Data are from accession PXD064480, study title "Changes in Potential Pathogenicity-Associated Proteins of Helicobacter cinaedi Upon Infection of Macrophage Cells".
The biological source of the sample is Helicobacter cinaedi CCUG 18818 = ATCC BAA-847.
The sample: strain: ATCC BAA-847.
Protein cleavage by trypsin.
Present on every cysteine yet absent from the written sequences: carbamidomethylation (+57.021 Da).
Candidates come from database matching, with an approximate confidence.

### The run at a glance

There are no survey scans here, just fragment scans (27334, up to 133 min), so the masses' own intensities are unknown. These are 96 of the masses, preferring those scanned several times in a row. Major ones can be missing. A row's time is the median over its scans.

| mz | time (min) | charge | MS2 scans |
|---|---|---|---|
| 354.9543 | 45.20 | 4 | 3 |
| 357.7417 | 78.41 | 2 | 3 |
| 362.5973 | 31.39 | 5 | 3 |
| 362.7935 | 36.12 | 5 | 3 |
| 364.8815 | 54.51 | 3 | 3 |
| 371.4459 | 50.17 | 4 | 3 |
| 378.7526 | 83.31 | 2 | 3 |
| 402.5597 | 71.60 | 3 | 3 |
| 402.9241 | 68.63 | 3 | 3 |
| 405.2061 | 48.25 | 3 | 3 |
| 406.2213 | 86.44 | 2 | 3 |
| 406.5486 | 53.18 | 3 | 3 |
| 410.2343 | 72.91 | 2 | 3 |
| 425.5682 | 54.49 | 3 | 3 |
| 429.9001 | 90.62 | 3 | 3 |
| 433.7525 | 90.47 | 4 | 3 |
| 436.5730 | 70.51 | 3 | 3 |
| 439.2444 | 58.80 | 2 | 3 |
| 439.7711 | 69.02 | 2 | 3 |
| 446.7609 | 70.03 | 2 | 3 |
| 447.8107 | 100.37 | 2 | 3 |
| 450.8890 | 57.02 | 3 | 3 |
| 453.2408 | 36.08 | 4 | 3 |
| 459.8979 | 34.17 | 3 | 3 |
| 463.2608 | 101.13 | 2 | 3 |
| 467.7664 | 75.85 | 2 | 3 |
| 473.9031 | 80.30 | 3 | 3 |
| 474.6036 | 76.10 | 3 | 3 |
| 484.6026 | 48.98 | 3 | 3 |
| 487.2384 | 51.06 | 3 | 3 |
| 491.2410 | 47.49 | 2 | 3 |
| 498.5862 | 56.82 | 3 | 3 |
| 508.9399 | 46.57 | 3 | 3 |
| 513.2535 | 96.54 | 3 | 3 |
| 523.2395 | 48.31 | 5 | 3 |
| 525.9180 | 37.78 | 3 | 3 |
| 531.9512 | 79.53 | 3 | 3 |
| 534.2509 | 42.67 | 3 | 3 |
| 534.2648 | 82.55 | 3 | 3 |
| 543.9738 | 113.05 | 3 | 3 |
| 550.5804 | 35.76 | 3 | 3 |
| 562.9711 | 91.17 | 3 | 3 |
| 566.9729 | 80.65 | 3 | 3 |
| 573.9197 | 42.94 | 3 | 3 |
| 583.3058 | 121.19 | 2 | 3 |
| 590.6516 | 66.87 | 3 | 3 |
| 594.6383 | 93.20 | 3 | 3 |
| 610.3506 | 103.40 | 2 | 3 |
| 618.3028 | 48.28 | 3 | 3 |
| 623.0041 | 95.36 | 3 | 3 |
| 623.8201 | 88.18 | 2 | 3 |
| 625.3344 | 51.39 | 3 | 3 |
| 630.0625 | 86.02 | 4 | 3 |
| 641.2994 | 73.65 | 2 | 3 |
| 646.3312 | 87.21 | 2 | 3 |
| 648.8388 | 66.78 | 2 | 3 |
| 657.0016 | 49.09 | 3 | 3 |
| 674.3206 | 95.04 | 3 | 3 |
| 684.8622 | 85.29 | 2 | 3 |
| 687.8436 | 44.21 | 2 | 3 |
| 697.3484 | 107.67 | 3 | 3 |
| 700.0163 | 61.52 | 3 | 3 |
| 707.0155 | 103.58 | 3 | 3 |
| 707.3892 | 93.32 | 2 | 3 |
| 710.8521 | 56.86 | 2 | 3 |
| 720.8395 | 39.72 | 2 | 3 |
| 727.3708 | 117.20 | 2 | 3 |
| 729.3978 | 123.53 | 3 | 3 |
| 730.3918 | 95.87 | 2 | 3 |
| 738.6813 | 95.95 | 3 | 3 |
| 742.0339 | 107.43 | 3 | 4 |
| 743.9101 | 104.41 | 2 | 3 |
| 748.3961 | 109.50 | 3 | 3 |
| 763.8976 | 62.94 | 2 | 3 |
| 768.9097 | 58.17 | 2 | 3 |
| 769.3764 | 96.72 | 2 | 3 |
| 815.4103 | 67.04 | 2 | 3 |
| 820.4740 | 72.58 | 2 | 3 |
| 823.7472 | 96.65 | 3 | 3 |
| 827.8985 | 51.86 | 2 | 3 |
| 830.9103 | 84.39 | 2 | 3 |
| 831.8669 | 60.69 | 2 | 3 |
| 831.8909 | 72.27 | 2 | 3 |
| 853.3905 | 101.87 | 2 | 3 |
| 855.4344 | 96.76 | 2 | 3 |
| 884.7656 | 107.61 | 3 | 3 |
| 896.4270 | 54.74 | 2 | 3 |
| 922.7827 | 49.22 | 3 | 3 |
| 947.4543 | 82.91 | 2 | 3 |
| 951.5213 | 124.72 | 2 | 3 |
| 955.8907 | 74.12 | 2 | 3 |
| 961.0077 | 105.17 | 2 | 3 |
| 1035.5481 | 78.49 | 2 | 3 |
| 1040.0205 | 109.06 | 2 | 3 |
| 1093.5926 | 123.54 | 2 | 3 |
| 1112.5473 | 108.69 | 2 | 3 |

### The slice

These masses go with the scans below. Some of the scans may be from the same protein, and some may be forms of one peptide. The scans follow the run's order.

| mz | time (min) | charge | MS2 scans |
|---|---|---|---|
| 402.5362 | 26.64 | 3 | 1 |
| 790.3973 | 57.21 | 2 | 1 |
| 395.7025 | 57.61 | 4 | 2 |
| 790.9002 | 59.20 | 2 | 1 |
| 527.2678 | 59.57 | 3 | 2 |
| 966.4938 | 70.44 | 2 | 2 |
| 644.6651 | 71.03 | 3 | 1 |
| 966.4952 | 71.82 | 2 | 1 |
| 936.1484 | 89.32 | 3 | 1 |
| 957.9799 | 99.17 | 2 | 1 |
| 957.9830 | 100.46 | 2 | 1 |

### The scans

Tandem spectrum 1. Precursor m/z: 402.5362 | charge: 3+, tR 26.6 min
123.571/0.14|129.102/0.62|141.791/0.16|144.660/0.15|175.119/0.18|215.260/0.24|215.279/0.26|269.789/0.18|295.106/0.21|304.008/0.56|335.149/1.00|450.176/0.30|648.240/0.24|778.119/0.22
Interpreted peaks: 175.119 = y1; 335.149 = y2; 450.176 = y3; 648.240 = y5-NH3
Candidate: IKGEINTDCR
Est. probability: 85%
Runners-up: another sequence or form [15%]
Source protein: Polymer-forming cytoskeletal family protein (HCBAA847_1383, A0AAI8MN37)

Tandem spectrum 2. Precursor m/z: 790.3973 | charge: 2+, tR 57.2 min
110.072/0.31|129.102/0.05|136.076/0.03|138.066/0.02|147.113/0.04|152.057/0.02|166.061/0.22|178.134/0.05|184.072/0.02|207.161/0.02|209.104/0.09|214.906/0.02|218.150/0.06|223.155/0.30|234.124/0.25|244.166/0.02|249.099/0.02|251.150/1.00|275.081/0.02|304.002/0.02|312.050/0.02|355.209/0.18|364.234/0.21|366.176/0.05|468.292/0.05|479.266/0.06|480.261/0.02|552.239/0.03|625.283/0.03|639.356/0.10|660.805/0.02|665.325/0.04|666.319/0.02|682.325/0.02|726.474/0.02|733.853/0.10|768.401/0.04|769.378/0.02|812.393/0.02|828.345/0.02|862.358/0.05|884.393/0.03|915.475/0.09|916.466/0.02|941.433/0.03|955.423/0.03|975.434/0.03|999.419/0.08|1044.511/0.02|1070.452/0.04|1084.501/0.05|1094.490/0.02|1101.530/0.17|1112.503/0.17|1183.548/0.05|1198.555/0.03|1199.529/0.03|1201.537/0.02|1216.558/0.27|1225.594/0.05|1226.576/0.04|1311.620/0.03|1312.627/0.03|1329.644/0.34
Interpreted peaks: 110.072 = immonium H; 129.102 = y1-H2O; 147.113 = y1; 209.104 = int HA; 218.150 = y2; 223.155 = a2; 251.150 = b2; 355.209 = y3; 364.234 = b3; 366.176 = int HID; 468.292 = y4; 479.266 = b4; 639.356 = y6; 665.325 = b6; 733.853 = y13++; 768.401 = y7; 812.393 = b7; 915.475 = y8; 941.433 = b8; 1044.511 = y9; 1084.501 = y10-NH3; 1094.490 = b10-H2O; 1101.530 = y10; 1112.503 = b10; 1198.555 = y11-H2O; 1199.529 = y11-NH3; 1216.558 = y11; 1225.594 = b11; 1312.627 = y12-NH3; 1329.644 = y12
Candidate: LHIDGEFEGNIHAK
Est. probability: 99%
Source protein: Polymer-forming cytoskeletal family protein (HCBAA847_1383, A0AAI8MN37)

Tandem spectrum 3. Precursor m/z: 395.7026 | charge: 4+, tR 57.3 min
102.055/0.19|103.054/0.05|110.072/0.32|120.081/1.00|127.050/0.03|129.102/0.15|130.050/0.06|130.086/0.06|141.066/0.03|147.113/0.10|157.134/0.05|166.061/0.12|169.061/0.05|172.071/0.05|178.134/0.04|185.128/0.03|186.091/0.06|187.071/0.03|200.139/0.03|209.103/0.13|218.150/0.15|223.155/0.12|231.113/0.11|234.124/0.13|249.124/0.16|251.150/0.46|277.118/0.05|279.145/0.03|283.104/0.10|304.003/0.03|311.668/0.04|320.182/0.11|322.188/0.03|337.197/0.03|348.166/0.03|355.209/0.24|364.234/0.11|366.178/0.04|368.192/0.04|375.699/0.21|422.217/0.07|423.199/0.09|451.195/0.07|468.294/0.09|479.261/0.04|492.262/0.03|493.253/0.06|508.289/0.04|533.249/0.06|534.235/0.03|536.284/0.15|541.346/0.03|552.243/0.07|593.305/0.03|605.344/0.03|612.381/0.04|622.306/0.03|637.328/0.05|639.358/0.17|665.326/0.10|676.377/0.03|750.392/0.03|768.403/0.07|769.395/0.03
Same neutral mass as scan 2, in a different charge state and at about the same time. Shared peaks include that scan's b4, b6, y1, y2, y3, y4, y6 and y7.
Interpreted peaks: 102.055 = immonium E; 110.072 = immonium H; 120.081 = immonium F; 129.102 = y1-H2O; 130.086 = y1-NH3; 147.113 = y1; 169.061 = int GE-H2O; 172.071 = int GN; 187.071 = int GE; 200.139 = y2-H2O; 209.103 = int HA; 218.150 = y2; 223.155 = a2; 249.124 = int EF-CO; 251.150 = b2; 277.118 = int EF; 311.668 = y6-NH3++; 320.182 = y6++; 322.188 = int IHA; 337.197 = y3-H2O; 355.209 = y3; 364.234 = b3; 366.178 = int HID; 375.699 = y7-H2O++; 422.217 = int GNIH; 423.199 = int HIDG; 468.294 = y4; 479.261 = b4; 508.289 = a5; 536.284 = b5; 637.328 = a6; 639.358 = y6; 665.326 = b6; 750.392 = y7-H2O; 768.403 = y7
Candidate: LHIDGEFEGNIHAK
Est. probability: 99%
Source protein: Polymer-forming cytoskeletal family protein (HCBAA847_1383, A0AAI8MN37)

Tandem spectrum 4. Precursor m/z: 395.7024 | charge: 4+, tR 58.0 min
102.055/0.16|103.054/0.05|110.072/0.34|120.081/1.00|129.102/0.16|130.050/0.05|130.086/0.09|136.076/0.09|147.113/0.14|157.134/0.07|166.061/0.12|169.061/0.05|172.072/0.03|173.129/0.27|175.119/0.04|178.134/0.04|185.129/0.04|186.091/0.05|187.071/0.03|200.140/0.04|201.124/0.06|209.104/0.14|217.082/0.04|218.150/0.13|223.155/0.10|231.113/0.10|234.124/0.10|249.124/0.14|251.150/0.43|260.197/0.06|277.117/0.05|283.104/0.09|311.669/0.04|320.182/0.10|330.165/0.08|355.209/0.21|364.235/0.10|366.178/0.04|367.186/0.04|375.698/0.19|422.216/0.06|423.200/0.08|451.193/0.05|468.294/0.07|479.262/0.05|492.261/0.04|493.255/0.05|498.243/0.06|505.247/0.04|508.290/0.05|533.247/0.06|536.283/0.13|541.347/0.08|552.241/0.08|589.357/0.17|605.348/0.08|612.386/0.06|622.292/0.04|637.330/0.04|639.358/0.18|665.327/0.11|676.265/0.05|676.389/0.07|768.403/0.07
Same neutral mass as scan 2, in a different charge state. Recurring here: that scan's b4, b6, y1, y2, y3, y4, y6 and y7.
Interpreted peaks: 102.055 = immonium E; 110.072 = immonium H; 120.081 = immonium F; 129.102 = y1-H2O; 130.086 = y1-NH3; 147.113 = y1; 169.061 = int GE-H2O; 172.072 = int GN; 187.071 = int GE; 200.140 = y2-H2O; 201.124 = y2-NH3; 209.104 = int HA; 218.150 = y2; 223.155 = a2; 249.124 = int EF-CO; 251.150 = b2; 277.117 = int EF; 311.669 = y6-NH3++; 320.182 = y6++; 355.209 = y3; 364.235 = b3; 366.178 = int HID; 375.698 = y7-H2O++; 422.216 = int GNIH; 423.200 = int HIDG; 468.294 = y4; 479.262 = b4; 508.290 = a5; 536.283 = b5; 637.330 = a6; 639.358 = y6; 665.327 = b6; 768.403 = y7
Candidate: LHIDGEFEGNIHAK
Est. probability: 99%
Source protein: Polymer-forming cytoskeletal family protein (HCBAA847_1383, A0AAI8MN37)

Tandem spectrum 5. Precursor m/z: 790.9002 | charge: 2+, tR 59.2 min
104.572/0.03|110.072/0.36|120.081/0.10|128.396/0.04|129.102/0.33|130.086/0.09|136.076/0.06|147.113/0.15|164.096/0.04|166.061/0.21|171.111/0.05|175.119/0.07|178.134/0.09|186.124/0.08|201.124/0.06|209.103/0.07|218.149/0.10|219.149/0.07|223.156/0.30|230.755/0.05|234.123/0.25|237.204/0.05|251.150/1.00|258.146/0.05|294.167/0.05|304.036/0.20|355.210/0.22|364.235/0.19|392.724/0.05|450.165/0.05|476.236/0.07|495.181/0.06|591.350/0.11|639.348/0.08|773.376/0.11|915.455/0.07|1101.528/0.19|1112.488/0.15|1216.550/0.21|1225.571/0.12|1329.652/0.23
Interpreted peaks: 110.072 = immonium H; 120.081 = immonium F; 129.102 = y1-H2O; 130.086 = y1-NH3; 147.113 = y1; 201.124 = y2-NH3; 209.103 = int HA; 218.149 = y2; 223.156 = a2; 251.150 = b2; 355.210 = y3; 364.235 = b3; 639.348 = y6; 915.455 = y8; 1101.528 = y10; 1112.488 = b10; 1216.550 = y11; 1225.571 = b11; 1329.652 = y12
Candidate: LHIDGEFEGNIHAK as its M+1 isotope
Est. probability: 99%
Source protein: Polymer-forming cytoskeletal family protein (HCBAA847_1383, A0AAI8MN37)

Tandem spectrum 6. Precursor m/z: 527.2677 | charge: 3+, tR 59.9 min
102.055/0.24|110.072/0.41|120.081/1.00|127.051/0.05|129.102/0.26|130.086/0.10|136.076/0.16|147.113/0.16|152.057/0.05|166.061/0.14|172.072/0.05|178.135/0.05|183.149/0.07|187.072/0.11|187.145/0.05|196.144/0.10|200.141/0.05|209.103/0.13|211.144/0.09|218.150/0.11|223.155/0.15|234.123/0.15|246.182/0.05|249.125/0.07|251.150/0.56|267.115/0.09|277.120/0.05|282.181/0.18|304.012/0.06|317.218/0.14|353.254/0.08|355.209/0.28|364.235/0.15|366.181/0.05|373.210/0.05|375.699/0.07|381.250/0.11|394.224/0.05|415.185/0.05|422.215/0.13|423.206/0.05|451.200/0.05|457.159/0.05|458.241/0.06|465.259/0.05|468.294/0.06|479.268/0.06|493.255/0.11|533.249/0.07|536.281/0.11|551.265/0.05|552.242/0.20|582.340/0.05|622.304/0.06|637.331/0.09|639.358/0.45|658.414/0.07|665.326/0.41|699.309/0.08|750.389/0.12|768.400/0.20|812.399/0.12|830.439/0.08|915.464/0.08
The same neutral mass as scan 3, at another charge, but 3 min later. Shared peaks include scan 3's b5, b6, y1, y2, y3, y4, y6 and y7.
Interpreted peaks: 102.055 = immonium E; 110.072 = immonium H; 120.081 = immonium F; 129.102 = y1-H2O; 130.086 = y1-NH3; 147.113 = y1; 172.072 = int GN; 187.072 = int GE; 200.141 = y2-H2O; 209.103 = int HA; 218.150 = y2; 223.155 = a2; 249.125 = int EF-CO; 251.150 = b2; 277.120 = int EF; 355.209 = y3; 364.235 = b3; 375.699 = y7-H2O++; 415.185 = int IDGE; 422.215 = int GNIH; 458.241 = y8++; 468.294 = y4; 479.268 = b4; 536.281 = b5; 551.265 = y10++; 582.340 = y5; 637.331 = a6; 639.358 = y6; 665.326 = b6; 750.389 = y7-H2O; 768.400 = y7; 812.399 = b7; 915.464 = y8
Candidate: LHIDGEFEGNIHAK
Est. probability: 99%
Source protein: Polymer-forming cytoskeletal family protein (HCBAA847_1383, A0AAI8MN37)

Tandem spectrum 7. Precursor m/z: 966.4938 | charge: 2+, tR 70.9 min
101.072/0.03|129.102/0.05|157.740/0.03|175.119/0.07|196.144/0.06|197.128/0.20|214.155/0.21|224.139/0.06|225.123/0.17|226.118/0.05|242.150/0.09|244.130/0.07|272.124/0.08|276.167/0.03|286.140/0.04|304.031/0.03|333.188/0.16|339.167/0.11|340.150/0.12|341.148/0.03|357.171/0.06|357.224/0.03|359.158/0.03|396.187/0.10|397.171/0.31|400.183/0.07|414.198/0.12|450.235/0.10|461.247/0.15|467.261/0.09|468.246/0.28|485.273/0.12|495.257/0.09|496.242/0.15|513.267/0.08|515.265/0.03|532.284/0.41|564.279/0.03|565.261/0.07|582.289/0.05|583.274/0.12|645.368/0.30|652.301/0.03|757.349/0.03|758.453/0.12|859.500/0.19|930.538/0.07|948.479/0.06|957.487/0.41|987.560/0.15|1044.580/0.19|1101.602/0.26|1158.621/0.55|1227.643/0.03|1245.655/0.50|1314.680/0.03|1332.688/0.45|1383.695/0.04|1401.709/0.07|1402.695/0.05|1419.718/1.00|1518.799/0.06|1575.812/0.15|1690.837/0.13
Interpreted peaks: 101.072 = a1; 175.119 = y1; 214.155 = a2; 224.139 = b2-H2O; 225.123 = b2-NH3; 226.118 = int GVS-H2O; 242.150 = b2; 244.130 = int GVS; 272.124 = int DGV; 276.167 = y2; 286.140 = int LDG; 333.188 = y3; 339.167 = b3-H2O; 340.150 = b3-NH3; 359.158 = int DGVS; 396.187 = b4-H2O; 397.171 = b4-NH3; 414.198 = b4; 461.247 = y4; 485.273 = y10-H2O++; 495.257 = b5-H2O; 496.242 = b5-NH3; 513.267 = b5; 532.284 = y5; 582.289 = b6-H2O; 583.274 = b6-NH3; 645.368 = y6; 758.453 = y7; 859.500 = y8; 930.538 = y9; 957.487 = p-H2O++; 987.560 = y10; 1044.580 = y11; 1101.602 = y12; 1158.621 = y13; 1227.643 = y14-H2O; 1245.655 = y14; 1314.680 = y15-H2O; 1332.688 = y15; 1401.709 = y16-H2O; 1402.695 = y16-NH3; 1419.718 = y16; 1518.799 = y17; 1575.812 = y18; 1690.837 = y19
Candidate: QLDGVSSSGGGGATIIAQGTR
Est. probability: 99%
Source protein: Polymer-forming cytoskeletal family protein (HCBAA847_1383, A0AAI8MN37)

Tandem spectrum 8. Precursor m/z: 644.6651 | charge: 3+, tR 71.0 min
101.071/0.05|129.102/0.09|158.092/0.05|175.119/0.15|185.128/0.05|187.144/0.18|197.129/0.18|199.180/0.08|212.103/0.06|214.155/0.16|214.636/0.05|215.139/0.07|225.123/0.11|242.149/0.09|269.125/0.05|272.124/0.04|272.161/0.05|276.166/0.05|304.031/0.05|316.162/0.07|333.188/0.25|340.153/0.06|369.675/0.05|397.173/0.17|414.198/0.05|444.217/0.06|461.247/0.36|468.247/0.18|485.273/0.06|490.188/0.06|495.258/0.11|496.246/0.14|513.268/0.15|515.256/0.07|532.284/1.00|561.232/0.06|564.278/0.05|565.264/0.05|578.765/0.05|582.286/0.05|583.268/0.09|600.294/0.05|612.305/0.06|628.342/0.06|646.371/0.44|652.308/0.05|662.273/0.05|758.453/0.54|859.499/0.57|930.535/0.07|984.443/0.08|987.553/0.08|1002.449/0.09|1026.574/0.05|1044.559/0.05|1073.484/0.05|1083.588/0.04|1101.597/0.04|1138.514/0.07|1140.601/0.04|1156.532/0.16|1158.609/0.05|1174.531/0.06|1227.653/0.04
The same neutral mass as scan 7, at another charge and at about the same time. The peaks in common include scan 7's y4, y5, y7, y8, y9, y10, y12 and y13.
Interpreted peaks: 101.071 = a1; 158.092 = y1-NH3; 175.119 = y1; 185.128 = int IA; 187.144 = int TI-CO; 197.129 = int TI-H2O; 214.155 = a2; 215.139 = int TI; 225.123 = b2-NH3; 242.149 = b2; 272.124 = int DGV; 276.166 = y2; 316.162 = y3-NH3; 333.188 = y3; 340.153 = b3-NH3; 397.173 = b4-NH3; 414.198 = b4; 444.217 = y4-NH3; 461.247 = y4; 485.273 = y10-H2O++; 495.258 = b5-H2O; 496.246 = b5-NH3; 513.268 = b5; 515.256 = y5-NH3; 532.284 = y5; 582.286 = b6-H2O; 583.268 = b6-NH3; 600.294 = b6; 628.342 = y6-NH3; 758.453 = y7; 859.499 = y8; 930.535 = y9; 984.443 = b12-H2O; 987.553 = y10; 1002.449 = b12; 1026.574 = y11-H2O; 1073.484 = b13; 1083.588 = y12-H2O; 1101.597 = y12; 1140.601 = y13-H2O; 1156.532 = b14-H2O; 1158.609 = y13; 1174.531 = b14; 1227.653 = y14-H2O
Candidate: QLDGVSSSGGGGATIIAQGTR
Est. probability: 99%
Source protein: Polymer-forming cytoskeletal family protein (HCBAA847_1383, A0AAI8MN37)

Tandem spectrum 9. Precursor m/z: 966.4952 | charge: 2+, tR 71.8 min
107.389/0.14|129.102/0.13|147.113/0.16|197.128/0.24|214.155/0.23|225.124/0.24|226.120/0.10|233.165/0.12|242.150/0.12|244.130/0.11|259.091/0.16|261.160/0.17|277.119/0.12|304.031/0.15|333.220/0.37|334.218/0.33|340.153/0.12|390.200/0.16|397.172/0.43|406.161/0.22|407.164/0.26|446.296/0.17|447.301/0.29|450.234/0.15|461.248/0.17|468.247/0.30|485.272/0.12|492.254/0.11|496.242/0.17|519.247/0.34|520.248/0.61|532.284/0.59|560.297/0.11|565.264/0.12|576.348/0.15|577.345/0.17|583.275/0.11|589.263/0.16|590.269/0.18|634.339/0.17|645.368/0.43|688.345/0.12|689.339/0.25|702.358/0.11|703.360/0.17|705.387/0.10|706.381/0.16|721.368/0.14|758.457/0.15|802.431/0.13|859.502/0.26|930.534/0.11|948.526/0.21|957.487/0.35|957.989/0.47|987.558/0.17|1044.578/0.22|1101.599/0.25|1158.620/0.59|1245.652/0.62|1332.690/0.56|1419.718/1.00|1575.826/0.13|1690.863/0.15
Same neutral mass as scan 8, in a different charge state. Shared peaks include scan 8's y4, y5, y7, y8, y9, y10, y12 and y13.
Interpreted peaks: 214.155 = a2; 225.124 = b2-NH3; 226.120 = int GVS-H2O; 242.150 = b2; 244.130 = int GVS; 340.153 = b3-NH3; 397.172 = b4-NH3; 461.248 = y4; 485.272 = y10-H2O++; 496.242 = b5-NH3; 532.284 = y5; 583.275 = b6-NH3; 645.368 = y6; 758.457 = y7; 859.502 = y8; 930.534 = y9; 957.487 = p-H2O++; 957.989 = p-NH3++; 987.558 = y10; 1044.578 = y11; 1101.599 = y12; 1158.620 = y13; 1245.652 = y14; 1332.690 = y15; 1419.718 = y16; 1575.826 = y18
Candidate: QLDGVSSSGGGGATIIAQGTR
Est. probability: 99%
Source protein: Polymer-forming cytoskeletal family protein (HCBAA847_1383, A0AAI8MN37)

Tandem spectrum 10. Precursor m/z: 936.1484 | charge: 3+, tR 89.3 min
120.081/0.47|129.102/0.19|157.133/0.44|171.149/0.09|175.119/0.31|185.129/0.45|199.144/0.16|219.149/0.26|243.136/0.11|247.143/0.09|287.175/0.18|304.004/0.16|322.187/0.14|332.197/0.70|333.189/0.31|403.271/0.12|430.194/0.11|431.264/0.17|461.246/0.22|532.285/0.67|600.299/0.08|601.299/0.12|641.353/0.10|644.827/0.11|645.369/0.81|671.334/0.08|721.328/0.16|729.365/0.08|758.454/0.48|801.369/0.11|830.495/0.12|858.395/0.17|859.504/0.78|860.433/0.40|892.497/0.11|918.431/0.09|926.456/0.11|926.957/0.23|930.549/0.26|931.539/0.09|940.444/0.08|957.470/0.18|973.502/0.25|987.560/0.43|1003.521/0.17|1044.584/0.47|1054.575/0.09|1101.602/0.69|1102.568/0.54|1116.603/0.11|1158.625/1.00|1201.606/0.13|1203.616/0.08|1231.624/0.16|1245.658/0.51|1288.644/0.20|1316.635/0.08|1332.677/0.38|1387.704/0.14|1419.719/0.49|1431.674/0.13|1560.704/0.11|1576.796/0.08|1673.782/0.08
Against scan 9, this peptide measures about 874.45 Da heavier. Shared peaks include scan 9's y9, y10, y11, y12, y13, y14, y15 and y16. Moved by the same mass: scan 9's b2 to 1116.603 (b10 here).
Interpreted peaks: 120.081 = immonium F; 157.133 = a2; 175.119 = y1; 185.129 = b2; 219.149 = int FV-CO; 247.143 = int FV; 332.197 = b3; 333.189 = y3; 403.271 = a4; 431.264 = b4; 461.246 = y4; 532.285 = y5; 644.827 = b12++; 645.369 = y6; 729.365 = b7-H2O; 758.454 = y7; 859.504 = y8; 930.549 = y9; 987.560 = y10; 1003.521 = b9; 1044.584 = y11; 1101.602 = y12; 1116.603 = b10; 1158.625 = y13; 1231.624 = b11; 1245.658 = y14; 1288.644 = b12; 1332.677 = y15; 1419.719 = y16
Candidate: AIFVSDNKQLDGVSSSGGGGATIIAQGTR
Est. probability: 99%
Source protein: Polymer-forming cytoskeletal family protein (HCBAA847_1383, A0AAI8MN37)

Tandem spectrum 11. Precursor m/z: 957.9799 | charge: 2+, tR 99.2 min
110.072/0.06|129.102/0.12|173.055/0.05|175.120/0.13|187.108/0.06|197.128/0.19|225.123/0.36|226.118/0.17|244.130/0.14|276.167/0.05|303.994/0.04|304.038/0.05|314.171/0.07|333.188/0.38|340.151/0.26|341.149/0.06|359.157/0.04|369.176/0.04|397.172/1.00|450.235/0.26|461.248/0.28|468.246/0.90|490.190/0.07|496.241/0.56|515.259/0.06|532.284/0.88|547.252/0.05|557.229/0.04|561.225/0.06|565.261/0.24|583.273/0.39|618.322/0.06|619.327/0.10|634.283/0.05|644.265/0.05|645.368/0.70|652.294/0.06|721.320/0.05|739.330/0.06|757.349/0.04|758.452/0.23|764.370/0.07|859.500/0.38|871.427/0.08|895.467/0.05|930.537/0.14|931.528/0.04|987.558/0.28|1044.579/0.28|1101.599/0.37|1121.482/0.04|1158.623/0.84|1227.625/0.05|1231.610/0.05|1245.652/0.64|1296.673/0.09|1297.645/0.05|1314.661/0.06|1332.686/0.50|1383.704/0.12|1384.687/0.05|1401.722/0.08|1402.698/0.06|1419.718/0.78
Against scan 7, this peptide measures about 17.03 Da lighter. The peaks in common include that scan's y9, y10, y11, y12, y13, y14, y15 and y16. Shifted by that mass: that scan's b2 to 225.123, b4 to 397.172, b5 to 496.241.
Interpreted peaks: 173.055 = int DG; 175.120 = y1; 187.108 = int VS; 197.128 = a2; 225.123 = b2; 226.118 = int GVS-H2O; 244.130 = int GVS; 276.167 = y2; 333.188 = y3; 340.151 = b3; 359.157 = int DGVS; 369.176 = a4; 397.172 = b4; 461.248 = y4; 468.246 = a5; 496.241 = b5; 515.259 = y5-NH3; 532.284 = y5; 565.261 = b6-H2O; 583.273 = b6; 645.368 = y6; 652.294 = b7-H2O; 739.330 = b8-H2O; 758.452 = y7; 859.500 = y8; 930.537 = y9; 987.558 = y10; 1044.579 = y11; 1101.599 = y12; 1158.623 = y13; 1245.652 = y14; 1332.686 = y15; 1402.698 = y16-NH3; 1419.718 = y16
Candidate: [Gln->pyro-Glu]-QLDGVSSSGGGGATIIAQGTR
Est. probability: 99%
Source protein: Polymer-forming cytoskeletal family protein (HCBAA847_1383, A0AAI8MN37)

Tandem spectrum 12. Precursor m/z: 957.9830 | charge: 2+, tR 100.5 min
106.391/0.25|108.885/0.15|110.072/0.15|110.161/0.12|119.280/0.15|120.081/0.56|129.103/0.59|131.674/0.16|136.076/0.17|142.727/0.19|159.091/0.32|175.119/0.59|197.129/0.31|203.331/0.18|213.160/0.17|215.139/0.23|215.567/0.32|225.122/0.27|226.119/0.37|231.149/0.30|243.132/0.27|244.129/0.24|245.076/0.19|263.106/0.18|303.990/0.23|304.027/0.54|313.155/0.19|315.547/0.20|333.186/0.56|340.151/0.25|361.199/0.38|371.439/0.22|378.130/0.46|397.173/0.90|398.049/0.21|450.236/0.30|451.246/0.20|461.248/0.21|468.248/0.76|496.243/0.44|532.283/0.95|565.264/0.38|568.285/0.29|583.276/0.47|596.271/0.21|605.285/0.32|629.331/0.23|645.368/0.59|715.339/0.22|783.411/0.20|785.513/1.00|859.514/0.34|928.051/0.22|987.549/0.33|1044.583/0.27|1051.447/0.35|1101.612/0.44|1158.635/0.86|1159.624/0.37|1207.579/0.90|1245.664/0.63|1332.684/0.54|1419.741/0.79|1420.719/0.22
Same precursor as scan 11. Recurring here: scan 11's y8, y10, y11, y12, y13, y14, y15 and y16.
Interpreted peaks: 175.119 = y1; 197.129 = a2; 215.139 = int TI; 225.122 = b2; 226.119 = int GVS-H2O; 244.129 = int GVS; 333.186 = y3; 340.151 = b3; 397.173 = b4; 461.248 = y4; 468.248 = a5; 496.243 = b5; 532.283 = y5; 565.264 = b6-H2O; 583.276 = b6; 645.368 = y6; 859.514 = y8; 987.549 = y10; 1044.583 = y11; 1101.612 = y12; 1158.635 = y13; 1245.664 = y14; 1332.684 = y15; 1419.741 = y16
Candidate: [Gln->pyro-Glu]-QLDGVSSSGGGGATIIAQGTR
Est. probability: 99%
Source protein: Polymer-forming cytoskeletal family protein (HCBAA847_1383, A0AAI8MN37)

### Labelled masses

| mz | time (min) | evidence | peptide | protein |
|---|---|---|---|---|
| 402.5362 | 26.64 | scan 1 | IKGEINTDCR | Polymer-forming cytoskeletal family protein (A0AAI8MN37) |
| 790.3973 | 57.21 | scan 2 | LHIDGEFEGNIHAK | Polymer-forming cytoskeletal family protein (A0AAI8MN37) |
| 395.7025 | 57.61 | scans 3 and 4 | LHIDGEFEGNIHAK | Polymer-forming cytoskeletal family protein (A0AAI8MN37) |
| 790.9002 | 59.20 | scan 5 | LHIDGEFEGNIHAK as its M+1 isotope | Polymer-forming cytoskeletal family protein (A0AAI8MN37) |
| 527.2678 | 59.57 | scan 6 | LHIDGEFEGNIHAK | Polymer-forming cytoskeletal family protein (A0AAI8MN37) |
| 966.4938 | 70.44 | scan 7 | QLDGVSSSGGGGATIIAQGTR | Polymer-forming cytoskeletal family protein (A0AAI8MN37) |
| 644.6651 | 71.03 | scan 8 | QLDGVSSSGGGGATIIAQGTR | Polymer-forming cytoskeletal family protein (A0AAI8MN37) |
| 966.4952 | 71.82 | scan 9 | QLDGVSSSGGGGATIIAQGTR | Polymer-forming cytoskeletal family protein (A0AAI8MN37) |
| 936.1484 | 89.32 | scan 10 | AIFVSDNKQLDGVSSSGGGGATIIAQGTR | Polymer-forming cytoskeletal family protein (A0AAI8MN37) |
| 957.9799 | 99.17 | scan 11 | [Gln->pyro-Glu]-QLDGVSSSGGGGATIIAQGTR | Polymer-forming cytoskeletal family protein (A0AAI8MN37) |
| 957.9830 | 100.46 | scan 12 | [Gln->pyro-Glu]-QLDGVSSSGGGGATIIAQGTR | Polymer-forming cytoskeletal family protein (A0AAI8MN37) |

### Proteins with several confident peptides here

- Scans 1, 2, 3, 4, 5, 6, 7, 8, 9, 10, 11 and 12: 4 peptides of Polymer-forming cytoskeletal family protein (HCBAA847_1383, A0AAI8MN37). These scans cover residues 2-54 of its 140 residues.